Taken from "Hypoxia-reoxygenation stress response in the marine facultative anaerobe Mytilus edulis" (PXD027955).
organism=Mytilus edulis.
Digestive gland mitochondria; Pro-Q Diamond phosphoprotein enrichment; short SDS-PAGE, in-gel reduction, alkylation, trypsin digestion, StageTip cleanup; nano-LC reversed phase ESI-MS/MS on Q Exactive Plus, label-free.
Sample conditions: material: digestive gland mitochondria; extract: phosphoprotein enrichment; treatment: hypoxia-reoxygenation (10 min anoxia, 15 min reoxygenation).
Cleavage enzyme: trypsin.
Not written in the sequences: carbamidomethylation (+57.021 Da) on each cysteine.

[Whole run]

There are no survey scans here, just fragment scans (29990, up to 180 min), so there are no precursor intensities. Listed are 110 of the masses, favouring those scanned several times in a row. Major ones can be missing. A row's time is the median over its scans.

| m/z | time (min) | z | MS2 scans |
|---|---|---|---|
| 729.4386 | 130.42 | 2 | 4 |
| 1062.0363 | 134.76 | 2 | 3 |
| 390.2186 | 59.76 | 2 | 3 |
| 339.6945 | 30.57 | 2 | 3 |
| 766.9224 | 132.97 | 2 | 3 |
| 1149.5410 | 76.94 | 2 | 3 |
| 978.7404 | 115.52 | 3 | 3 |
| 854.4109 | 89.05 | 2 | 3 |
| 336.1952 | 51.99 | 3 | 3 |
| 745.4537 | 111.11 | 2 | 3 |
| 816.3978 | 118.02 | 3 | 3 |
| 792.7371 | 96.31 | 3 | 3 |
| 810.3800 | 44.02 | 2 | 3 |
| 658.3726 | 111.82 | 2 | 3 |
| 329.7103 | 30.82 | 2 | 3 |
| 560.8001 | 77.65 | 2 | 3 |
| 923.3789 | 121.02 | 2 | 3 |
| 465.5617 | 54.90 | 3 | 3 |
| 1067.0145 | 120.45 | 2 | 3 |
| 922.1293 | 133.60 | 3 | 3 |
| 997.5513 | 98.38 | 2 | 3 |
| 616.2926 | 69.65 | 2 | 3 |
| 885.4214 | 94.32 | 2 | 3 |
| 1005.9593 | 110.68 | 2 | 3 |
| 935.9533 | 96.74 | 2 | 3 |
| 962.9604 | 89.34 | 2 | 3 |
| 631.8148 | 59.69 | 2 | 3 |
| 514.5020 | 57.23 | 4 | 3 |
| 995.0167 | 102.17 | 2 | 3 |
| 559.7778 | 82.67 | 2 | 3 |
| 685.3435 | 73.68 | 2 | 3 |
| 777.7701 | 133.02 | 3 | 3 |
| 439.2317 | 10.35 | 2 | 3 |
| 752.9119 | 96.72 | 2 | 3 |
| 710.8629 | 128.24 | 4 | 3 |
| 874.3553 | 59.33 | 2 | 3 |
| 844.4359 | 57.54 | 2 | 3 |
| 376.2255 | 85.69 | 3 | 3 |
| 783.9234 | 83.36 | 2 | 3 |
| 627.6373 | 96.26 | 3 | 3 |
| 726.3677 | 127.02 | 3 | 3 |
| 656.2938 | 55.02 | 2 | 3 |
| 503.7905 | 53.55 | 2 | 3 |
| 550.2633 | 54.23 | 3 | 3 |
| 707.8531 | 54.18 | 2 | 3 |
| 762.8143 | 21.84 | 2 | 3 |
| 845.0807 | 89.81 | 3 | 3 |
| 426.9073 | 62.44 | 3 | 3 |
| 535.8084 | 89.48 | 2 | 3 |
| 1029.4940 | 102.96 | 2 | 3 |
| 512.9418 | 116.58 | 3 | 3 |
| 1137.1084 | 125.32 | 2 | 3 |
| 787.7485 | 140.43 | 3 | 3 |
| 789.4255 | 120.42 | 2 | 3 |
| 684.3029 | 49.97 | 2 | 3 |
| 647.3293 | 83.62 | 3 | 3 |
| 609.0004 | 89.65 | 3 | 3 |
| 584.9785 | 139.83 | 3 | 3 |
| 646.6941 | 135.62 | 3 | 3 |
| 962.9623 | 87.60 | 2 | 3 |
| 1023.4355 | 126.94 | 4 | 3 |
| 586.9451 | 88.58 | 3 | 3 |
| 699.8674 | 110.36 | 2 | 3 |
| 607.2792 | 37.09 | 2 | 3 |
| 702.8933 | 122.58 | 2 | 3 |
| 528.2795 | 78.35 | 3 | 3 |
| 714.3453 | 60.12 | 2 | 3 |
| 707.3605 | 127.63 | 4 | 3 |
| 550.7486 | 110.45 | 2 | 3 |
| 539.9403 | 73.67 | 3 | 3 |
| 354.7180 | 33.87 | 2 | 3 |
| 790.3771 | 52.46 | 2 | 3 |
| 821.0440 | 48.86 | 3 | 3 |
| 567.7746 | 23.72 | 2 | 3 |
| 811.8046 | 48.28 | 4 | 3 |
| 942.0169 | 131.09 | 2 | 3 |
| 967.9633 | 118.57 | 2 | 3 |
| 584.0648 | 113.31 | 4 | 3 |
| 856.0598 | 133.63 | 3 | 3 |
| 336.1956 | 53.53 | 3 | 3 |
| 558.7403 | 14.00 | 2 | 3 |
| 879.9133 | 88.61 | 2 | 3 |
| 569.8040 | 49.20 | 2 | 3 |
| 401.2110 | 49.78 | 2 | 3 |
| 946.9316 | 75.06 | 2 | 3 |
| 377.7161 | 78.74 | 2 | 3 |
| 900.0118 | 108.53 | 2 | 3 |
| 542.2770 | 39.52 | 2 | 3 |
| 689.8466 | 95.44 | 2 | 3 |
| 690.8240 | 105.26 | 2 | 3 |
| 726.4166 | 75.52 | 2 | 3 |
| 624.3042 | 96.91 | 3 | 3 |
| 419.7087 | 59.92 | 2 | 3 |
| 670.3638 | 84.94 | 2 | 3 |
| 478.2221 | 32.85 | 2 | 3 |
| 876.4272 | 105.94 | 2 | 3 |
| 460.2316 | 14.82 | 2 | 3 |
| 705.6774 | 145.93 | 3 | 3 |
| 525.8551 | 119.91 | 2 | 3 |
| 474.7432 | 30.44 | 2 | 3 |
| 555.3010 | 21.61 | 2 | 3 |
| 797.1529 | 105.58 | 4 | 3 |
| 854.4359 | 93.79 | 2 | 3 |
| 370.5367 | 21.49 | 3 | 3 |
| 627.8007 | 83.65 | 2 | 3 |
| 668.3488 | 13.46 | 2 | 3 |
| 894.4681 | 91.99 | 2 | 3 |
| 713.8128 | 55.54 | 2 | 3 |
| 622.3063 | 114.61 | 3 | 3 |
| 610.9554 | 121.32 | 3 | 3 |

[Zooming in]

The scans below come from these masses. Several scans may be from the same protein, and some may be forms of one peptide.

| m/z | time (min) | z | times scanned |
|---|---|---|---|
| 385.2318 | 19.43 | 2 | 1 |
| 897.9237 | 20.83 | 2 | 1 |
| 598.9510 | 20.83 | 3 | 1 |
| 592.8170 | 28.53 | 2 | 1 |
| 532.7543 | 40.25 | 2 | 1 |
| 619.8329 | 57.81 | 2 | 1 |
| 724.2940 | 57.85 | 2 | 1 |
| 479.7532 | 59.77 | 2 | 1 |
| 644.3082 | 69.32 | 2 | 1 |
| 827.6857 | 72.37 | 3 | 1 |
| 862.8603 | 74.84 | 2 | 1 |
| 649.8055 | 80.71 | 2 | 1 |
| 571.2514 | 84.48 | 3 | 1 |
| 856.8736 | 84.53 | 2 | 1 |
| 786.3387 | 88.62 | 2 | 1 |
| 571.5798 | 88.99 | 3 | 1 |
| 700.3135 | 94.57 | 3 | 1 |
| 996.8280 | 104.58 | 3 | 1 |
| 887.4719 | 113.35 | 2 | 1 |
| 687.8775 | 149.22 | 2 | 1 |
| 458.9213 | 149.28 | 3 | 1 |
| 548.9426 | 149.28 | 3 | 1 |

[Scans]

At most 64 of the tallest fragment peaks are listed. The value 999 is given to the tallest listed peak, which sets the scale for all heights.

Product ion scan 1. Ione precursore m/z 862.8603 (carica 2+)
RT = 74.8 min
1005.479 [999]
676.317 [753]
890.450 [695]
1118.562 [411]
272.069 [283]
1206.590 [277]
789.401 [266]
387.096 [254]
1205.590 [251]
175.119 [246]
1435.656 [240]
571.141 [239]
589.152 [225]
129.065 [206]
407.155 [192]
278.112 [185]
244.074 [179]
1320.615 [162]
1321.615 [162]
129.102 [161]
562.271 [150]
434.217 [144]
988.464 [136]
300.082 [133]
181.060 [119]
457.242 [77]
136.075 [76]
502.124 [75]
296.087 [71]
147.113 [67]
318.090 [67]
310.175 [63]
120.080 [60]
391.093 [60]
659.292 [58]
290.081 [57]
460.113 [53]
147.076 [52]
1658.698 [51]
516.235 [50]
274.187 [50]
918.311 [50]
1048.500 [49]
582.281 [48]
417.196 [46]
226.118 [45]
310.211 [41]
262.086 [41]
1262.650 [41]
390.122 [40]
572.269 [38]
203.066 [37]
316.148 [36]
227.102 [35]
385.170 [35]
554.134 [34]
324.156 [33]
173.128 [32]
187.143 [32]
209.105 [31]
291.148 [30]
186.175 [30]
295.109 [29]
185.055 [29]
Top candidate: ECDDSLDTINQCVR (0.90)
Source protein: TLN (MEDL_3170, A0A8S3PVA1)
Peak labels: 175.119 y1; 185.055 int. DS-H2O; 203.066 int. DS; 262.086 a2; 272.069 b2-H2O; 274.187 y2; 290.081 b2; 300.082 int. DDS-H2O; 316.148 int. DSL; 318.090 int. DDS; 387.096 b3-H2O; 391.093 int. CDD; 417.196 y3-NH3; 434.217 y3; 457.242 int. TINQ; 502.124 b4-H2O; 562.271 y4; 589.152 b5-H2O; 659.292 y5-NH3; 676.317 y5; 789.401 y6; 890.450 y7; 918.311 b8-H2O; 1005.479 y8; 1118.562 y9; 1205.590 y10; 1206.590 y10 iso1; 1320.615 y11; 1321.615 y11 iso1; 1435.656 y12

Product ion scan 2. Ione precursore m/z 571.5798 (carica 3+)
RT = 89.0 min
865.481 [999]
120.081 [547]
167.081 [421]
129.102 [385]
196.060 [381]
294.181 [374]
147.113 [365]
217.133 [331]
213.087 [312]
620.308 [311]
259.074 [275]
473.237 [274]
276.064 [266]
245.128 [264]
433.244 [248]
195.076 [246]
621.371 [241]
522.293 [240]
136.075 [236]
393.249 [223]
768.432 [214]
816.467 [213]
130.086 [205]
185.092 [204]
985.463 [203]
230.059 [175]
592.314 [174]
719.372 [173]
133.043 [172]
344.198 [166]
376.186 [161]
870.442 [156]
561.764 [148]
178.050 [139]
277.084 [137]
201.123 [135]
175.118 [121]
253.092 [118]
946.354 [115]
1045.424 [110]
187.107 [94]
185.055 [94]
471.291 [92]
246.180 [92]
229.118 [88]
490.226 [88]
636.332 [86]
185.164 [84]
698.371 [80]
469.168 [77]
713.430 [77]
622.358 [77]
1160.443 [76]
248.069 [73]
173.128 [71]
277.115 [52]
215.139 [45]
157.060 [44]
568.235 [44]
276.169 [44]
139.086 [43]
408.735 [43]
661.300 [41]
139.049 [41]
Top candidate: CDVTDHN(deam)SFENVFK (0.98)
Source protein: 15-hydroxyprostaglandin dehydrogenase [NAD(+)] (MEDL_37075, A0A8S3SW44)
Peak labels: 120.081 imm(F); 129.102 y1-H2O; 130.086 y1-NH3; 133.043 a1; 147.113 y1; 248.069 a2; 276.064 b2; 276.169 y2-H2O; 294.181 y2; 393.249 y3; 469.168 int. TDHN(deam); 490.226 int. FENV; 561.764 y9^2+; 636.332 y5; 870.442 y7; 985.463 y8

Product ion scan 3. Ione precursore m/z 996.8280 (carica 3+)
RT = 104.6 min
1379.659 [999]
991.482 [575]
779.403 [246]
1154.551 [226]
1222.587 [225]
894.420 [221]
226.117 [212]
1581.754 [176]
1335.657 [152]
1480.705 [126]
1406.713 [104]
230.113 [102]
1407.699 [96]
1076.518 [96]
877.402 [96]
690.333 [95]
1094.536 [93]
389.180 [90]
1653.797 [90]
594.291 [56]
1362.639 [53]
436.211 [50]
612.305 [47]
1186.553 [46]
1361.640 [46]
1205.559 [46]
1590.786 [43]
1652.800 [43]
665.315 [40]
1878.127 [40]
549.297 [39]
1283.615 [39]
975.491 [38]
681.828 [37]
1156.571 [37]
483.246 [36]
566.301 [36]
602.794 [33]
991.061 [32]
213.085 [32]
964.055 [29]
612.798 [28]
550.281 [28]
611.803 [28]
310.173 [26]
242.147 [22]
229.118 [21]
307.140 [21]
Top candidate: GTLQGHGGWVTQIATTPQYPDMVLSSSR at M+1 (0.90)
Source protein: Small ribosomal subunit protein RACK1 (MEDL_12406, A0A8S3QLL6)
Peak labels: 213.085 int. PD; 226.117 int. PQ; 230.113 int. TQ; 242.147 int. LQ; 389.180 int. PQY; 436.211 y4; 549.297 y5; 566.301 a6; 594.291 b6; 602.794 b12-H2O^2+; 611.803 b12^2+; 612.305 b12^2+ iso1; 681.828 y12-NH3^2+; 690.333 y12^2+; 779.403 y7; 877.402 b9-NH3; 894.420 b9; 991.482 y9; 1076.518 b11-H2O; 1094.536 b11; 1154.551 y10; 1205.559 b12-NH3; 1222.587 b12; 1361.640 y12-H2O; 1362.639 y12-NH3; 1379.659 y12; 1406.713 b14; 1480.705 y13; 1581.754 y14; 1590.786 b16-H2O; 1652.800 y15; 1653.797 y15 iso1

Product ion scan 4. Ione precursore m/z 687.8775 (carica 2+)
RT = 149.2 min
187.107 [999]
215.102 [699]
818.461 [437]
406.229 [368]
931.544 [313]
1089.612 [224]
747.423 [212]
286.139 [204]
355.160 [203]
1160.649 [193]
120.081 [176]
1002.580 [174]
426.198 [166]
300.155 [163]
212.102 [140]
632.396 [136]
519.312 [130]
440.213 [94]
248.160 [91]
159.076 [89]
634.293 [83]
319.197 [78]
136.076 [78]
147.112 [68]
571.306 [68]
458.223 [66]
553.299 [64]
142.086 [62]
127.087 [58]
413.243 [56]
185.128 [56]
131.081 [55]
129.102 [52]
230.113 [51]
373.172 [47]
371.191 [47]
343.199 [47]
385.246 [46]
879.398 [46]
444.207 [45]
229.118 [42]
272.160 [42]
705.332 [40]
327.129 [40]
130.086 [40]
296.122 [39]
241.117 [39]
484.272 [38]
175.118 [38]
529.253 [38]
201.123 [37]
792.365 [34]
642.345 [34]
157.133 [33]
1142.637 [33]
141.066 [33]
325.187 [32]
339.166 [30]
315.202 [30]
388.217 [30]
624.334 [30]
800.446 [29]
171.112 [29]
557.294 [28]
Top candidate: DVASALADLISATK (0.99)
Source protein: TLN (MEDL_3170, A0A8S3PVA1)
Peak labels: 129.102 y1-H2O; 130.086 y1-NH3; 131.081 int. AS-CO; 141.066 int. AS-H2O; 147.112 y1; 157.133 int. AL-CO; 159.076 int. AS; 171.112 int. VA; 185.128 int. AL; 187.107 a2; 201.123 int. IS; 212.102 int. ASA-H2O; 215.102 b2; 229.118 int. DL; 230.113 int. ASA; 248.160 y2; 272.160 int. SAL; 286.139 b3; 300.155 int. LAD; 319.197 y3; 343.199 int. ASAL; 355.160 b4-H2O; 371.191 int. ALAD; 373.172 b4; 385.246 int. LISA; 388.217 y4-H2O; 406.229 y4; 426.198 b5-H2O; 444.207 b5; 519.312 y5; 557.294 b6; 632.396 y6; 747.423 y7; 800.446 y8-H2O; 818.461 y8; 931.544 y9; 1002.580 y10; 1089.612 y11; 1142.637 y12-H2O; 1160.649 y12

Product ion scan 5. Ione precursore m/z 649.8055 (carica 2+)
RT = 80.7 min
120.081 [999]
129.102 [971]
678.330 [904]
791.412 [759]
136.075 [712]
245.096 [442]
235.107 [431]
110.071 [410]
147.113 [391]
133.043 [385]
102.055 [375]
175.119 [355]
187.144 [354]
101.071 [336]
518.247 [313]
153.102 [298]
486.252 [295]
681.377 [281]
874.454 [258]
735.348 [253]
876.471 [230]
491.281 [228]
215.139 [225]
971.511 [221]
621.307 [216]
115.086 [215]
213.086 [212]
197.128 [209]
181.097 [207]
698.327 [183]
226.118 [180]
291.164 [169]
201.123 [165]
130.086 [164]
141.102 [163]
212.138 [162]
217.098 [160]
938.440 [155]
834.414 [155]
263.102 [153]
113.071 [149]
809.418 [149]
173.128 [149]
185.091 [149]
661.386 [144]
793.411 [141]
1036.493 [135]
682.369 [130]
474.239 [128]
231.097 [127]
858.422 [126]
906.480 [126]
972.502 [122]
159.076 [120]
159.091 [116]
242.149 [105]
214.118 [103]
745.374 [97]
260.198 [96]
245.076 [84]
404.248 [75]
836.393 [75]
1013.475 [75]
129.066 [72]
Top candidate: FDPM(ox)LGFQNGR at M+1 (0.99)
Source protein: NADH dehydrogenase [ubiquinone] 1 beta subcomplex subunit 7 (MEDL_20828, A0A8S3REY0)
Peak labels: 101.071 imm(Q); 120.081 imm(F); 175.119 y1; 235.107 a2; 263.102 b2; 474.239 y4; 486.252 y9-CH4SO^2+; 518.247 y9^2+; 621.307 y5; 678.330 y6; 791.412 y7; 874.454 y8-CH4SO; 938.440 y8

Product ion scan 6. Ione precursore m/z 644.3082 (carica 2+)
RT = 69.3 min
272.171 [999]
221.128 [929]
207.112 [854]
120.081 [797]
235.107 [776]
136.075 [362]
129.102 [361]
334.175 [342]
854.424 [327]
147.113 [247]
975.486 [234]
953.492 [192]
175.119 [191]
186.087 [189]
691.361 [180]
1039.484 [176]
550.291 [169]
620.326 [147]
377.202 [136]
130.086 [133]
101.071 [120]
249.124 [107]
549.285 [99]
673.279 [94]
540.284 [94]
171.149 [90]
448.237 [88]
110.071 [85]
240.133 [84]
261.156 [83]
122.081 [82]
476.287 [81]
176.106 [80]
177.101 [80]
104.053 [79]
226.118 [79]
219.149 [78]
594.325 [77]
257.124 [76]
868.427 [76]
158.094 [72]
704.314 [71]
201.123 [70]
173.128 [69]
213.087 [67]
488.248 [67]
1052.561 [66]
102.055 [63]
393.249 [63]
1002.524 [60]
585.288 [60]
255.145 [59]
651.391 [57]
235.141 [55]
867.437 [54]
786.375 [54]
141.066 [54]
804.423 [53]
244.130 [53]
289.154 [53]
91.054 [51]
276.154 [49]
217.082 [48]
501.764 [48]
Top candidate: TFGNDNVM(ox)FVK (0.99)
Source protein: 15-hydroxyprostaglandin dehydrogenase [NAD(+)] (MEDL_37075, A0A8S3SW44)
Peak labels: 104.053 imm(M); 120.081 imm(F); 129.102 y1-H2O; 130.086 y1-NH3; 147.113 y1; 221.128 a2; 249.124 b2; 377.202 y6^2+; 393.249 y3; 476.287 y4-CH4SO; 540.284 y4; 804.423 y7-CH4SO; 868.427 y7; 975.486 y9-CH4SO; 1039.484 y9

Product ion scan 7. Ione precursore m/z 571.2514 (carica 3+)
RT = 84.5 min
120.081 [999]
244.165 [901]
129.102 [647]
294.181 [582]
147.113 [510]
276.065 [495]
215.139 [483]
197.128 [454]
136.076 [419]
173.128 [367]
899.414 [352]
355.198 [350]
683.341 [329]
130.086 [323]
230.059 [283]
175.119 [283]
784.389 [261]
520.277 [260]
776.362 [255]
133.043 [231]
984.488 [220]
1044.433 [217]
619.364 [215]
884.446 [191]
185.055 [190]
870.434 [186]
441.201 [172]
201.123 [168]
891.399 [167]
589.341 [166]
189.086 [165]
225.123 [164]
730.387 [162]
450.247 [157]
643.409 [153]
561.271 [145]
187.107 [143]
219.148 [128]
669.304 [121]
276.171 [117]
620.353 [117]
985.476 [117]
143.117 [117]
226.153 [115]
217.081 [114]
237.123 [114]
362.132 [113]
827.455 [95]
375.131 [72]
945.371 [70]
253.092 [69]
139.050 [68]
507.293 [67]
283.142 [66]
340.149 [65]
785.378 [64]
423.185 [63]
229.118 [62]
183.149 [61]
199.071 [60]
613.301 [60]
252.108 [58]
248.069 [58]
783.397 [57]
Compared with scan 2, the neutral mass is about 0.99 Da lighter. Recurring here: that scan's b2, y1, y2 and y7. Moved by the same mass, divided by the ion's charge: scan 2's y8 to 984.488, y9^2+ to 561.271.
Top candidate: CDVTDHNSFENVFK (0.99)
Source protein: 15-hydroxyprostaglandin dehydrogenase [NAD(+)] (MEDL_37075, A0A8S3SW44)
Peak labels: 120.081 imm(F); 129.102 y1-H2O; 130.086 y1-NH3; 133.043 a1; 147.113 y1; 197.128 y3^2+; 248.069 a2; 276.065 b2; 276.171 y2-H2O; 294.181 y2; 375.131 b3; 507.293 y4; 561.271 y9^2+; 669.304 y11^2+; 776.362 y13^2+; 783.397 y6; 870.434 y7; 984.488 y8

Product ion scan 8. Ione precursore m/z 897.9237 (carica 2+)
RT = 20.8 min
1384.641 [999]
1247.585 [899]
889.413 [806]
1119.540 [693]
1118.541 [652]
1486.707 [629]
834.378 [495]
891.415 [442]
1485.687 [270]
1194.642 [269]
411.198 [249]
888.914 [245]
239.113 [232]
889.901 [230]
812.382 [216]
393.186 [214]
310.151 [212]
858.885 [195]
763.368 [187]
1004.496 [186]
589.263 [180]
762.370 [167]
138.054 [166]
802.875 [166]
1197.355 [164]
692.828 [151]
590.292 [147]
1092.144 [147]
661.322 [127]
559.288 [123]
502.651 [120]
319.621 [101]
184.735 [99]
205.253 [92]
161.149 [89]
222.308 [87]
Top candidate: ATHTHENIETAAENTR (0.99)
Source protein: TLN (MEDL_3170, A0A8S3PVA1)
Peak labels: 239.113 int. TH; 310.151 b3; 393.186 b4-H2O; 411.198 b4; 590.292 y5; 661.322 y6; 692.828 y12^2+; 762.370 y7; 802.875 y14-H2O^2+; 888.914 precursor-H2O^2+; 889.413 precursor-NH3^2+; 891.415 y8; 1004.496 y9; 1118.541 y10; 1119.540 y10 iso1; 1247.585 y11; 1384.641 y12; 1485.687 y13

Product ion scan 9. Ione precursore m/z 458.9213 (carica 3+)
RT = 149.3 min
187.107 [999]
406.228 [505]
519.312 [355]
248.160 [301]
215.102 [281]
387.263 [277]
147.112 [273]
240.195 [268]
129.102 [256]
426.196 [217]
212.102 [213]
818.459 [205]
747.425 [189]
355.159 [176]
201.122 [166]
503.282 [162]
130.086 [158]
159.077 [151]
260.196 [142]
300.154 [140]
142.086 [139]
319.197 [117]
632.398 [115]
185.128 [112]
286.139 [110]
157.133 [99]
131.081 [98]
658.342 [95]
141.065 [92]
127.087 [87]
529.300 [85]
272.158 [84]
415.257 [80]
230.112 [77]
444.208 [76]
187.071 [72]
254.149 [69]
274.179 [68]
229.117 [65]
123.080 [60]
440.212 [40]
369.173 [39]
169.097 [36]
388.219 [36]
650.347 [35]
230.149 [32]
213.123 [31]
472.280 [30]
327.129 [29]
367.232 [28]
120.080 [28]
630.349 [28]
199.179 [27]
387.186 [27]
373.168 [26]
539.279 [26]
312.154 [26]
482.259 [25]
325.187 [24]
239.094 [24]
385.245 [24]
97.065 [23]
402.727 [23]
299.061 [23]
The same neutral mass as scan 4, in a different charge state and at about the same time. The peaks in common include that scan's y1, y2, y3, y4, y5, y6, y7 and y8.
Top candidate: DVASALADLISATK (0.99)
Source protein: TLN (MEDL_3170, A0A8S3PVA1)
Peak labels: 129.102 y1-H2O; 130.086 y1-NH3; 131.081 int. AS-CO; 141.065 int. AS-H2O; 147.112 y1; 157.133 int. AL-CO; 159.077 int. AS; 185.128 int. AL; 187.071 int. AD; 187.107 a2; 201.122 int. IS; 212.102 int. ASA-H2O; 215.102 b2; 229.117 int. DL; 230.112 int. ASA; 230.149 y2-H2O; 248.160 y2; 254.149 int. SAL-H2O; 272.158 int. SAL; 286.139 b3; 300.154 int. LAD; 319.197 y3; 355.159 b4-H2O; 373.168 b4; 385.245 int. LISA; 388.219 y4-H2O; 406.228 y4; 426.196 b5-H2O; 444.208 b5; 519.312 y5; 539.279 b6-H2O; 632.398 y6; 747.425 y7; 818.459 y8

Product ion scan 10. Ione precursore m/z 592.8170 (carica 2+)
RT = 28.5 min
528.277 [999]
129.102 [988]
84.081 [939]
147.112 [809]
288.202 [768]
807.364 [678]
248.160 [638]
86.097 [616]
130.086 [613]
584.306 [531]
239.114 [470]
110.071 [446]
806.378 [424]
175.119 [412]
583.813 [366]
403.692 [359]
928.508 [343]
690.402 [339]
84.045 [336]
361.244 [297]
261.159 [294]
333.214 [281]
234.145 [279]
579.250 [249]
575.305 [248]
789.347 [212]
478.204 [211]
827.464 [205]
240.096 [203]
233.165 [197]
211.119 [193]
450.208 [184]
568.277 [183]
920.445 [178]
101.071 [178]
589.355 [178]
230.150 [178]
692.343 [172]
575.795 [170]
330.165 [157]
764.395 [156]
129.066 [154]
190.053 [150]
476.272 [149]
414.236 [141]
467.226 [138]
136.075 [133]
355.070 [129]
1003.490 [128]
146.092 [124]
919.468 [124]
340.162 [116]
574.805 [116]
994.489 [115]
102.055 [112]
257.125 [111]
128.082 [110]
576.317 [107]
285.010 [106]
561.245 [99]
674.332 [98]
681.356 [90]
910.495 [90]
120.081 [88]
Top candidate: QQTHTLDLTK (0.99)
Source protein: TLN (MEDL_3170, A0A8S3PVA1)
Peak labels: 84.045 imm(Q-NH3); 84.081 imm(K-NH3); 86.097 imm(L/I); 101.071 a1; 110.071 imm(H); 129.102 y1-H2O; 130.086 y1-NH3; 147.112 y1; 230.150 y2-H2O; 239.114 b2-H2O; 240.096 b2-NH3; 248.160 y2; 257.125 b2; 330.165 int. TLD; 340.162 b3-H2O; 361.244 y3; 403.692 b7-H2O^2+; 414.236 y7^2+; 467.226 int. HTLD; 476.272 y4; 478.204 b4-NH3; 579.250 b5-NH3; 583.813 precursor-H2O^2+; 584.306 precursor-NH3^2+; 589.355 y5; 690.402 y6; 692.343 b6-NH3; 806.378 b7-H2O; 807.364 b7-NH3; 827.464 y7; 910.495 y8-H2O; 919.468 b8-H2O; 920.445 b8-NH3; 928.508 y8

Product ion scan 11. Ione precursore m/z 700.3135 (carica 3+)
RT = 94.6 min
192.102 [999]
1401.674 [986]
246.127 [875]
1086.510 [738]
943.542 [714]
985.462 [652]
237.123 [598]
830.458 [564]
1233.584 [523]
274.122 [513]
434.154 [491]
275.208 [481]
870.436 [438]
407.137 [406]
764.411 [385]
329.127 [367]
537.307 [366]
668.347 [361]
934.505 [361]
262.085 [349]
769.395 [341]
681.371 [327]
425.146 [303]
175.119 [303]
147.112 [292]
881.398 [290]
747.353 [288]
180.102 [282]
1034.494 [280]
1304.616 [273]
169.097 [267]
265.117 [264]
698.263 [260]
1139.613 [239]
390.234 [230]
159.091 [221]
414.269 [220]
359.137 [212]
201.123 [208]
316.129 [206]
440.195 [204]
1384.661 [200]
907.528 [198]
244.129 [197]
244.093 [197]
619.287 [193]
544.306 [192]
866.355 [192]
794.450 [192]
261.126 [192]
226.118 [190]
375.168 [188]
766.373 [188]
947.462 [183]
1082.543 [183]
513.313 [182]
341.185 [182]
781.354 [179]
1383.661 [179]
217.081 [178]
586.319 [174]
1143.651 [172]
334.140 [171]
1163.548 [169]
Top candidate: YTCLCPAFTDTTMFDKK (0.99)
Source protein: 15-hydroxyprostaglandin dehydrogenase [NAD(+)] (MEDL_37075, A0A8S3SW44)
Peak labels: 147.112 y1; 237.123 a2; 265.117 b2; 275.208 y2; 329.127 int. CPA; 334.140 int. TTM; 375.168 int. TCL; 390.234 y3; 407.137 b3-H2O; 425.146 b3; 434.154 int. CLC; 537.307 y4; 668.347 y5; 698.263 b5; 769.395 y6; 781.354 y13^2+; 866.355 b7; 870.436 y7; 985.462 y8; 1086.510 y9; 1233.584 y10; 1304.616 y11; 1383.661 y12-H2O; 1384.661 y12-NH3; 1401.674 y12

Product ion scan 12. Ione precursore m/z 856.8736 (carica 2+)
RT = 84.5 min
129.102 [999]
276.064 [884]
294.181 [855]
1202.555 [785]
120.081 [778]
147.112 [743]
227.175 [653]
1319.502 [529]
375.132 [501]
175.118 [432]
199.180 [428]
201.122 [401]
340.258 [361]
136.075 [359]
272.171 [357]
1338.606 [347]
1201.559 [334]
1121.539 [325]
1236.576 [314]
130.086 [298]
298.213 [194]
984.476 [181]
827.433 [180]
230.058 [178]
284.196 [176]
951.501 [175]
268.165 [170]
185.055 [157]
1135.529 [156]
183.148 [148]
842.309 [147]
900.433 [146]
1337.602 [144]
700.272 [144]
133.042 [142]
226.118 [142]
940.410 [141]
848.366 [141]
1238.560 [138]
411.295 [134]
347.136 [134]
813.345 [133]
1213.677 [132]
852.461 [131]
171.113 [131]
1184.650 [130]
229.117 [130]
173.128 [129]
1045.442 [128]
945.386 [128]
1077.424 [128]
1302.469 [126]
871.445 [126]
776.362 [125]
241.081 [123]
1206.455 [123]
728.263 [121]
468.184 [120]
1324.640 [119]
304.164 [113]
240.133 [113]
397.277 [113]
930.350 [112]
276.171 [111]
Top candidate: CDVTDHNSFENVFK at M+1 (0.99)
Source protein: 15-hydroxyprostaglandin dehydrogenase [NAD(+)] (MEDL_37075, A0A8S3SW44)
Peak labels: 120.081 imm(F); 129.102 y1-H2O; 130.086 y1-NH3; 133.042 a1; 147.112 y1; 276.064 b2; 276.171 y2-H2O; 294.181 y2; 347.136 a3; 375.132 b3; 468.184 int. TDHN; 700.272 a6; 728.263 b6; 776.362 y13^2+; 842.309 b7; 984.476 y8; 1121.539 y9; 1236.576 y10; 1302.469 b11-NH3; 1319.502 b11; 1337.602 y11; 1338.606 y11 iso1

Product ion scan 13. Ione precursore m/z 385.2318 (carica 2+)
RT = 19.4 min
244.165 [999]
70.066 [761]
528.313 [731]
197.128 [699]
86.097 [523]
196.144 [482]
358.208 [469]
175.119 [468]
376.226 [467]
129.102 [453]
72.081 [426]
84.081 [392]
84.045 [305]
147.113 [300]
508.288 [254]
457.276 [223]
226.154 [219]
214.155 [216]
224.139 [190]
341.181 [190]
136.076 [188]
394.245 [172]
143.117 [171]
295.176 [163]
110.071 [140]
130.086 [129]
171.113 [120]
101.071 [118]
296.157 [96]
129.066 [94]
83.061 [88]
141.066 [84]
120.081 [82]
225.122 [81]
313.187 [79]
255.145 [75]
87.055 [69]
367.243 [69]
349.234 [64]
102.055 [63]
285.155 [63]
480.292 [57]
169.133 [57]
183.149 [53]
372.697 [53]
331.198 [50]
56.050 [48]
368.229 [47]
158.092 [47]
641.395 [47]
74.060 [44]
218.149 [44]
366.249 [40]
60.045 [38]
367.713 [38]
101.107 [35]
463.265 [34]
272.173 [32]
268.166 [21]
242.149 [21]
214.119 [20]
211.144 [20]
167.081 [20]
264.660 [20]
Top candidate: QLAVNPK (0.99)
Source protein: TLN (MEDL_3170, A0A8S3PVA1)
Peak labels: 70.066 imm(P); 72.081 imm(V); 84.045 imm(Q-NH3); 84.081 imm(K-NH3); 86.097 imm(L/I); 87.055 imm(N); 101.071 a1; 101.107 imm(K); 129.102 y1-H2O; 130.086 y1-NH3; 143.117 int. AV-CO; 147.113 y1; 171.113 int. AV; 214.119 int. VN; 214.155 a2; 224.139 b2-H2O; 225.122 b2-NH3; 226.154 y2-H2O; 242.149 b2; 244.165 y2; 264.660 y5^2+; 285.155 int. AVN; 295.176 b3-H2O; 296.157 b3-NH3; 313.187 b3; 341.181 y3-NH3; 358.208 y3; 376.226 precursor-H2O^2+; 394.245 b4-H2O; 457.276 y4; 508.288 b5-H2O; 528.313 y5; 641.395 y6

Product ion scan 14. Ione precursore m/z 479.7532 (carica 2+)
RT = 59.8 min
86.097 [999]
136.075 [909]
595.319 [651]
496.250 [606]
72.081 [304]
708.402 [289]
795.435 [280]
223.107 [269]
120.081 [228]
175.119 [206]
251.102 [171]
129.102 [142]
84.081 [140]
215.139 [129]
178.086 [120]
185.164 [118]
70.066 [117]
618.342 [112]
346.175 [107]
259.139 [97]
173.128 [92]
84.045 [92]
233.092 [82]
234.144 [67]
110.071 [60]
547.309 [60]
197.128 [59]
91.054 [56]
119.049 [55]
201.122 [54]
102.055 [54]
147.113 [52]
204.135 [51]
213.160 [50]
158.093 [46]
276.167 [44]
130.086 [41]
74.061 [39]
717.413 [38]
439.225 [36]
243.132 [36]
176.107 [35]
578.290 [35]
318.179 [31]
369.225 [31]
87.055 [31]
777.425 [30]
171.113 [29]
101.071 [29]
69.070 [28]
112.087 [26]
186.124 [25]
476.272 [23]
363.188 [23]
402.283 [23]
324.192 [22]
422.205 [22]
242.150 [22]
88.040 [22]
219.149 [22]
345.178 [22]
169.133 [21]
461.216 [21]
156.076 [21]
Top candidate: YSIVGYTR (0.99)
Source protein: 15-hydroxyprostaglandin dehydrogenase [NAD(+)] (MEDL_37075, A0A8S3SW44)
Peak labels: 72.081 imm(V); 74.061 imm(T); 86.097 imm(L/I); 112.087 imm(R-NH3); 136.075 imm(Y); 158.093 y1-NH3; 173.128 int. SI-CO; 175.119 y1; 185.164 int. IV-CO; 201.122 int. SI; 213.160 int. IV; 223.107 a2; 233.092 b2-H2O; 251.102 b2; 259.139 y2-NH3; 276.167 y2; 346.175 b3-H2O; 422.205 y3-NH3; 439.225 y3; 496.250 y4; 578.290 y5-NH3; 595.319 y5; 708.402 y6; 777.425 y7-H2O; 795.435 y7

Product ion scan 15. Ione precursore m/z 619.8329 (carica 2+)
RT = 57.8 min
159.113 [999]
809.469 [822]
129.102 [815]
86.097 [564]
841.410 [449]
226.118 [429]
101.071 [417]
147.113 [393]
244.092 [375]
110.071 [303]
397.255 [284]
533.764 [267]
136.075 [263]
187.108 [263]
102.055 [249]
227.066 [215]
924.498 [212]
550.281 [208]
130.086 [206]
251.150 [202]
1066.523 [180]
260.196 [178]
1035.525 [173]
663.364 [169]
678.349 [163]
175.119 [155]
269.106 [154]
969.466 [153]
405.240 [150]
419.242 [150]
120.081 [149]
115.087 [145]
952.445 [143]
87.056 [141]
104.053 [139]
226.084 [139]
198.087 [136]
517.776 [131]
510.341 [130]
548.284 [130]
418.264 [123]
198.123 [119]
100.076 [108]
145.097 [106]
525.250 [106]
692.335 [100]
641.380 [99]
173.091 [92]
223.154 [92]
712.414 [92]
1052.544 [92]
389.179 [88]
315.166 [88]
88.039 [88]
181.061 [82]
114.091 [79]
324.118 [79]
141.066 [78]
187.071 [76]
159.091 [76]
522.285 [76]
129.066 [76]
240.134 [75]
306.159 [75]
Top candidate: SVQDPAMLHLK (0.99)
Source protein: TLN (MEDL_3170, A0A8S3PVA1)
Peak labels: 86.097 imm(L/I); 88.039 imm(D); 101.071 imm(Q); 104.053 imm(M); 110.071 imm(H); 129.102 y1-H2O; 130.086 y1-NH3; 147.113 y1; 159.113 a2; 187.108 b2; 223.154 int. LH-CO; 244.092 int. QD; 251.150 int. LH; 260.196 y2; 315.166 b3; 397.255 y3; 405.240 y7^2+; 510.341 y4; 517.776 y9-H2O^2+; 550.281 int. PAMLH; 641.380 y5; 663.364 int. PAMLHL; 712.414 y6; 809.469 y7; 924.498 y8; 1035.525 y9-NH3; 1052.544 y9

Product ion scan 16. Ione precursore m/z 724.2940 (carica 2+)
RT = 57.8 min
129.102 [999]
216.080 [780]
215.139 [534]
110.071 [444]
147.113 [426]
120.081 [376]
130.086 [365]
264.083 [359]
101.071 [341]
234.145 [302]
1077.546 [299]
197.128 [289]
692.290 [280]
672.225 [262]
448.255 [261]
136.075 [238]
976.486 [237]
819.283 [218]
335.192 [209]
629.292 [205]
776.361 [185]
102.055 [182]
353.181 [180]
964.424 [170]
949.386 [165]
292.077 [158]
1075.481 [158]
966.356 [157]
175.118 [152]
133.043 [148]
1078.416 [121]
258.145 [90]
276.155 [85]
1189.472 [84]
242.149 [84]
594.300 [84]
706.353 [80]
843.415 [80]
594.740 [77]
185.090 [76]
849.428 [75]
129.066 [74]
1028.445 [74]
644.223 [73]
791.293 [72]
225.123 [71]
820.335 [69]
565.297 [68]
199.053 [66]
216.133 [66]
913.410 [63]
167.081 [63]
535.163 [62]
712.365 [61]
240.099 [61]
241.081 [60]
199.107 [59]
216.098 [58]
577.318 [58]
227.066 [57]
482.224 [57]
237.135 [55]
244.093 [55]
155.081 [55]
Top candidate: CMQDHFFM(ox)TSK (0.99)
Source protein: NADH dehydrogenase [ubiquinone] 1 beta subcomplex subunit 7 (MEDL_20828, A0A8S3REY0)
Peak labels: 101.071 imm(Q); 110.071 imm(H); 120.081 imm(F); 129.102 y1-H2O; 130.086 y1-NH3; 133.043 a1; 147.113 y1; 216.133 y2-H2O; 234.145 y2; 264.083 a2; 292.077 b2; 335.192 y3; 482.224 y4; 535.163 b4; 565.297 y5-CH4SO; 629.292 y5; 644.223 a5; 672.225 b5; 692.290 precursor-CH4SO^2+; 712.365 y6-CH4SO; 776.361 y6; 791.293 a6; 819.283 b6; 913.410 y7; 966.356 b7; 1028.445 y8

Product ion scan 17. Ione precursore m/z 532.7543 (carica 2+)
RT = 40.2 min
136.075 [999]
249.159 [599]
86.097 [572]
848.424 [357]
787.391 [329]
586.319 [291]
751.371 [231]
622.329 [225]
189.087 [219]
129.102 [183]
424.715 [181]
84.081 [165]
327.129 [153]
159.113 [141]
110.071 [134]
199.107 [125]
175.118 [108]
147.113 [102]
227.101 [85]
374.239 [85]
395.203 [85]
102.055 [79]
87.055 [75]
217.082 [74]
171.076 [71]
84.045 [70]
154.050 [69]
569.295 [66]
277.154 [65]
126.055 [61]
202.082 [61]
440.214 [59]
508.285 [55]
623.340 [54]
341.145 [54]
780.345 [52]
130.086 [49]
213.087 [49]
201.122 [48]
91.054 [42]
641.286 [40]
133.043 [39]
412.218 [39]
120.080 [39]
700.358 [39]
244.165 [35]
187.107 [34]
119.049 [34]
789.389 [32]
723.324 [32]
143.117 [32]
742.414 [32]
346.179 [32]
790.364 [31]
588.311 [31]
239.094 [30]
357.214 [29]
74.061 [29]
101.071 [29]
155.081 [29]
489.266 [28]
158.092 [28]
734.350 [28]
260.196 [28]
Top candidate: SEPENLGYR (0.99)
Source protein: TLN (MEDL_3170, A0A8S3PVA1)
Peak labels: 84.045 imm(E-H2O); 86.097 imm(L/I); 87.055 imm(N); 102.055 imm(E); 136.075 imm(Y); 158.092 y1-NH3; 175.118 y1; 189.087 a2; 199.107 int. EP-CO; 217.082 b2; 227.101 int. EP; 341.145 int. PEN; 395.203 y3; 424.715 y7^2+; 508.285 y4; 622.329 y5; 734.350 y6-NH3; 751.371 y6; 848.424 y7

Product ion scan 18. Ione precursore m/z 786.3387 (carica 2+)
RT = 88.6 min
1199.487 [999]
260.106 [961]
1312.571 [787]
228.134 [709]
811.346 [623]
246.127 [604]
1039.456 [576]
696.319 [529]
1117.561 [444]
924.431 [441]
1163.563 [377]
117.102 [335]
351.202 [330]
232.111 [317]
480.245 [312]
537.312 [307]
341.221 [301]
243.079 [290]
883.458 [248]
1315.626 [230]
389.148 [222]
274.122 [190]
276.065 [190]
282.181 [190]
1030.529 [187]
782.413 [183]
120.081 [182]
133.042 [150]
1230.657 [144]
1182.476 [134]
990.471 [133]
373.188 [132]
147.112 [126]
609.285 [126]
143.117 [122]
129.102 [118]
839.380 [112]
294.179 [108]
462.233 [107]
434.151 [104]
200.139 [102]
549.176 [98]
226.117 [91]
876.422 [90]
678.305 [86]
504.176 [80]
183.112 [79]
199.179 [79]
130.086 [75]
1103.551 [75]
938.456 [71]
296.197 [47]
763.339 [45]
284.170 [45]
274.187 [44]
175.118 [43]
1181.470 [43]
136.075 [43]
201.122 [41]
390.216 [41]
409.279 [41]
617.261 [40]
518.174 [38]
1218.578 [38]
Top candidate: VCLCDIDSEEGFK (0.99)
Source protein: 15-hydroxyprostaglandin dehydrogenase [NAD(+)] (MEDL_37075, A0A8S3SW44)
Peak labels: 120.081 imm(F); 129.102 y1-H2O; 130.086 y1-NH3; 133.042 imm(C(cam)); 147.112 y1; 232.111 a2; 246.127 int. CL-CO; 260.106 b2; 274.122 int. CL; 276.065 int. CD; 294.179 y2; 351.202 y3; 373.188 b3; 389.148 int. LCD; 434.151 int. CLC; 462.233 y4-H2O; 480.245 y4; 504.176 int. CDID; 549.176 int. CLCD; 609.285 y5; 678.305 y6-H2O; 696.319 y6; 811.346 y7; 924.431 y8; 1039.456 y9; 1181.470 y10-H2O; 1199.487 y10; 1312.571 y11

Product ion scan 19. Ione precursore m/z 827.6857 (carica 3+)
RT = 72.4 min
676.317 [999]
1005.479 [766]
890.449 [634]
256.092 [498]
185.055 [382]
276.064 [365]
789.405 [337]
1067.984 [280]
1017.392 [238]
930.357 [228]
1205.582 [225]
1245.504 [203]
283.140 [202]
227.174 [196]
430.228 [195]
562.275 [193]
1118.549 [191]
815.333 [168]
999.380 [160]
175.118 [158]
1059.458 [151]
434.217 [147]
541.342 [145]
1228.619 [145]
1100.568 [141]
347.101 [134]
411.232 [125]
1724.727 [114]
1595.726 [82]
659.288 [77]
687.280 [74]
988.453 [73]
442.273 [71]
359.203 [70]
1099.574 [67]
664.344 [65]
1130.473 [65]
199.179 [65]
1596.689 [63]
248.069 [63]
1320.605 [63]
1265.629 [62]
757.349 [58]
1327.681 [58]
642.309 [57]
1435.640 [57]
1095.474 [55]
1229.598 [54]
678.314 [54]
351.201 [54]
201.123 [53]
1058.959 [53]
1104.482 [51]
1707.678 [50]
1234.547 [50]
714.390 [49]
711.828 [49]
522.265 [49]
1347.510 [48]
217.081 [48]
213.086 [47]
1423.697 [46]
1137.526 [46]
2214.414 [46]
Compared with scan 1, this peptide measures about 756.33 Da heavier. Shared peaks include scan 1's y5, y6, y7, y8, y9, y10, y11 and y12.
Top candidate: DCAPGQKECDDSLDTINQCVR (0.99)
Source protein: TLN (MEDL_3170, A0A8S3PVA1)
Peak labels: 175.118 y1; 201.123 int. SL; 217.081 int. DT; 248.069 a2; 276.064 b2; 283.140 int. PGQ; 347.101 b3; 411.232 int. PGQK; 434.217 y3; 562.275 y4; 659.288 y5-NH3; 676.317 y5; 789.405 y6; 890.449 y7; 988.453 y8-NH3; 1005.479 y8; 1058.959 y18-H2O^2+; 1059.458 y18-NH3^2+; 1067.984 y18^2+; 1100.568 y9-H2O; 1118.549 y9; 1205.582 y10; 1320.605 y11; 1435.640 y12; 1707.678 y14-NH3; 1724.727 y14

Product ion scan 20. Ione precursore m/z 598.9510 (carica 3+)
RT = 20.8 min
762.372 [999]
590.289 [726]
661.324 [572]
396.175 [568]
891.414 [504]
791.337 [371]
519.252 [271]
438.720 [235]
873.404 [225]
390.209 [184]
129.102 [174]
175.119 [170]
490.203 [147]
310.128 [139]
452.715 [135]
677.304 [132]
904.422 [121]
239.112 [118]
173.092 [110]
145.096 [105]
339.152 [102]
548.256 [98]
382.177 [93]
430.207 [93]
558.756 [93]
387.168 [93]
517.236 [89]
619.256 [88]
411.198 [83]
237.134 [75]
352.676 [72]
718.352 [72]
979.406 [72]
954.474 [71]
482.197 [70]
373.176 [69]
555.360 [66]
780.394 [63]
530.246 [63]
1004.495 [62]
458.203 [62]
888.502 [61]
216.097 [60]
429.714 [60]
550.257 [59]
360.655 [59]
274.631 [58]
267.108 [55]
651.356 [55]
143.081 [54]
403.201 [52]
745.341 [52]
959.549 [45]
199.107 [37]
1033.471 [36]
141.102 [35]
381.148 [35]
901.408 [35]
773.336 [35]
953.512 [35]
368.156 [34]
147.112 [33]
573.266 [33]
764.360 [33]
The same neutral mass as scan 8, at another charge and at about the same time. Shared peaks include scan 8's b4, y5, y6, y7, y8 and y9.
Top candidate: ATHTHENIETAAENTR (0.99)
Source protein: TLN (MEDL_3170, A0A8S3PVA1)
Peak labels: 143.081 int. AA; 145.096 a2; 173.092 b2; 175.119 y1; 216.097 int. NT; 239.112 int. TH; 267.108 int. HE; 274.631 b5^2+; 339.152 b6^2+; 368.156 int. THE; 381.148 int. HEN; 387.168 b7-H2O^2+; 390.209 y3; 396.175 b7^2+; 411.198 b4; 452.715 b8^2+; 482.197 int. THEN; 517.236 b9^2+; 519.252 y4; 530.246 b5-H2O; 548.256 b5; 558.756 b10-H2O^2+; 573.266 y5-NH3; 590.289 y5; 661.324 y6; 677.304 b6; 745.341 y7-NH3; 762.372 y7; 773.336 b7-H2O; 791.337 b7; 873.404 y8-H2O; 891.414 y8; 904.422 b8; 1004.495 y9; 1033.471 b9

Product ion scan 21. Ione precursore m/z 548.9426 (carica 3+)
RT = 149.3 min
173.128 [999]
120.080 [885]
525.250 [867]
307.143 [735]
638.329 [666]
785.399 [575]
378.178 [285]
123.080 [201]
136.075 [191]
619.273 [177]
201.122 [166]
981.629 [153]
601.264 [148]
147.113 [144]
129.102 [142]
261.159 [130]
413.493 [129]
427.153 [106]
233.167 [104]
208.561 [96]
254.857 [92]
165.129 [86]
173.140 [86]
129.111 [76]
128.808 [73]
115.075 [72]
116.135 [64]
Top candidate: TVMESALQFLFACK (0.99)
Source protein: TLN (MEDL_3170, A0A8S3PVA1)
Peak labels: 120.080 imm(F); 129.102 y1-H2O; 147.113 y1; 173.128 a2; 201.122 b2; 261.159 int. FL; 307.143 y2; 378.178 y3; 525.250 y4; 601.264 b6-H2O; 619.273 b6; 638.329 y5; 785.399 y6

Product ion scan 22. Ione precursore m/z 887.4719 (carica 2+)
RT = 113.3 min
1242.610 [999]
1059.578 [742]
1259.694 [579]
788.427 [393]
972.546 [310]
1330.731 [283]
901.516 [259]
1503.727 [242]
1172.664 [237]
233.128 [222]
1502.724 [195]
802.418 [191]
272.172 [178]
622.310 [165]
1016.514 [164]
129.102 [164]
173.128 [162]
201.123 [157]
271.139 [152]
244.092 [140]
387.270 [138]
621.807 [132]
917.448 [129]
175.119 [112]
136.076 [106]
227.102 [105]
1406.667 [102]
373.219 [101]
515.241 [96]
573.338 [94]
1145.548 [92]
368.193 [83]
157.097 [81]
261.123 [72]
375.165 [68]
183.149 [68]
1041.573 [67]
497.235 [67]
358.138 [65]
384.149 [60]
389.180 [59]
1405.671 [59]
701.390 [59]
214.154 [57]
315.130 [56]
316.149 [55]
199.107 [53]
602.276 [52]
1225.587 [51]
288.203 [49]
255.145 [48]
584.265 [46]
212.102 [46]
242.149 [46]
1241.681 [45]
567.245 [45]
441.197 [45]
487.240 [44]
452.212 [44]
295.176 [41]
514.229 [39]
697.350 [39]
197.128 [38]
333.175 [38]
Top candidate: SLDQASLSAISQSLTPR (0.99)
Source protein: TLN (MEDL_3170, A0A8S3PVA1)
Peak labels: 173.128 a2; 175.119 y1; 199.107 int. TP; 201.123 b2; 244.092 int. DQ; 255.145 y2-NH3; 272.172 y2; 315.130 int. DQA; 316.149 b3; 373.219 y3; 497.235 b5-H2O; 515.241 b5; 573.338 y5; 584.265 b6-H2O; 602.276 b6; 697.350 b7-H2O; 701.390 y6; 788.427 y7; 901.516 y8; 972.546 y9; 1041.573 y10-H2O; 1059.578 y10; 1172.664 y11; 1241.681 y12-H2O; 1259.694 y12; 1330.731 y13
Likely co-fragmented peptide: GVNPYPEVDNWDVLR (2+, m/z 886.93): 157.097 b2; 271.139 b3; 288.203 y2; 368.193 b4; 387.270 y3; 802.418 y6; 917.448 y7; 1016.514 y8; 1242.610 y10; 1405.671 y11; 1502.724 y12

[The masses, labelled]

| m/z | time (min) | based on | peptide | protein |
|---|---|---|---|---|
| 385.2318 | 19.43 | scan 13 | QLAVNPK | TLN (A0A8S3PVA1) |
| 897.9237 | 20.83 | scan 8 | ATHTHENIETAAENTR | TLN (A0A8S3PVA1) |
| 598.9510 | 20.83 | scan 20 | ATHTHENIETAAENTR | TLN (A0A8S3PVA1) |
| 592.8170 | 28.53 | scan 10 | QQTHTLDLTK | TLN (A0A8S3PVA1) |
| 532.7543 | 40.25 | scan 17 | SEPENLGYR | TLN (A0A8S3PVA1) |
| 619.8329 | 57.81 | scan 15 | SVQDPAMLHLK | TLN (A0A8S3PVA1) |
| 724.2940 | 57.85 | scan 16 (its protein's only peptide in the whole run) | CMQDHFFM(ox)TSK | NADH dehydrogenase [ubiquinone] 1 beta subcomplex subunit 7 (A0A8S3REY0) (rests on one peptide) |
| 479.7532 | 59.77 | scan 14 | YSIVGYTR | 15-hydroxyprostaglandin dehydrogenase [NAD(+)] (A0A8S3SW44) |
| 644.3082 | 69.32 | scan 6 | TFGNDNVM(ox)FVK | 15-hydroxyprostaglandin dehydrogenase [NAD(+)] (A0A8S3SW44) |
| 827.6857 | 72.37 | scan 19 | DCAPGQKECDDSLDTINQCVR | TLN (A0A8S3PVA1) |
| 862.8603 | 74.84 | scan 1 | ECDDSLDTINQCVR | TLN (A0A8S3PVA1) |
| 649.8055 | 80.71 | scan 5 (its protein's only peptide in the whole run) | FDPM(ox)LGFQNGR at M+1 | NADH dehydrogenase [ubiquinone] 1 beta subcomplex subunit 7 (A0A8S3REY0) (rests on one peptide) |
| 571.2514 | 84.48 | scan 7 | CDVTDHNSFENVFK | 15-hydroxyprostaglandin dehydrogenase [NAD(+)] (A0A8S3SW44) |
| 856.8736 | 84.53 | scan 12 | CDVTDHNSFENVFK at M+1 | 15-hydroxyprostaglandin dehydrogenase [NAD(+)] (A0A8S3SW44) |
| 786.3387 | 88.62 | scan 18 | VCLCDIDSEEGFK | 15-hydroxyprostaglandin dehydrogenase [NAD(+)] (A0A8S3SW44) |
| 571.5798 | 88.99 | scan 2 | CDVTDHN(deam)SFENVFK | 15-hydroxyprostaglandin dehydrogenase [NAD(+)] (A0A8S3SW44) |
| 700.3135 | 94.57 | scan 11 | YTCLCPAFTDTTMFDKK | 15-hydroxyprostaglandin dehydrogenase [NAD(+)] (A0A8S3SW44) |
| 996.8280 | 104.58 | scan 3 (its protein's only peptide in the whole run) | GTLQGHGGWVTQIATTPQYPDMVLSSSR at M+1 | Small ribosomal subunit protein RACK1 (A0A8S3QLL6) (rests on one peptide) |
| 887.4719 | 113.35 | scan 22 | SLDQASLSAISQSLTPR | TLN (A0A8S3PVA1) |
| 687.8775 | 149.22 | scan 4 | DVASALADLISATK | TLN (A0A8S3PVA1) |
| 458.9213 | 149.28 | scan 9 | DVASALADLISATK | TLN (A0A8S3PVA1) |
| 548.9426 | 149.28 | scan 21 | TVMESALQFLFACK | TLN (A0A8S3PVA1) |

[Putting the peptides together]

- Scans 1, 4, 8, 9, 10, 13, 15, 17, 19, 20, 21 and 22: 10 peptides of TLN (MEDL_3170, A0A8S3PVA1). These scans cover residues 7-13, 38-75, 107-115, 142-165, 173-188, 470-483 and 489-499 of its 944 residues.
- Scans 2, 6, 7, 11, 12, 14 and 18: 5 peptides of 15-hydroxyprostaglandin dehydrogenase [NAD(+)] (MEDL_37075, A0A8S3SW44). These scans cover residues 32-44, 52-76, 156-163 and 178-194 of its 267 residues.
- Scans 5 and 16: 2 peptides of NADH dehydrogenase [ubiquinone] 1 beta subcomplex subunit 7 (MEDL_20828, A0A8S3REY0). These scans cover residues 374-384 and 419-429 of its 476 residues.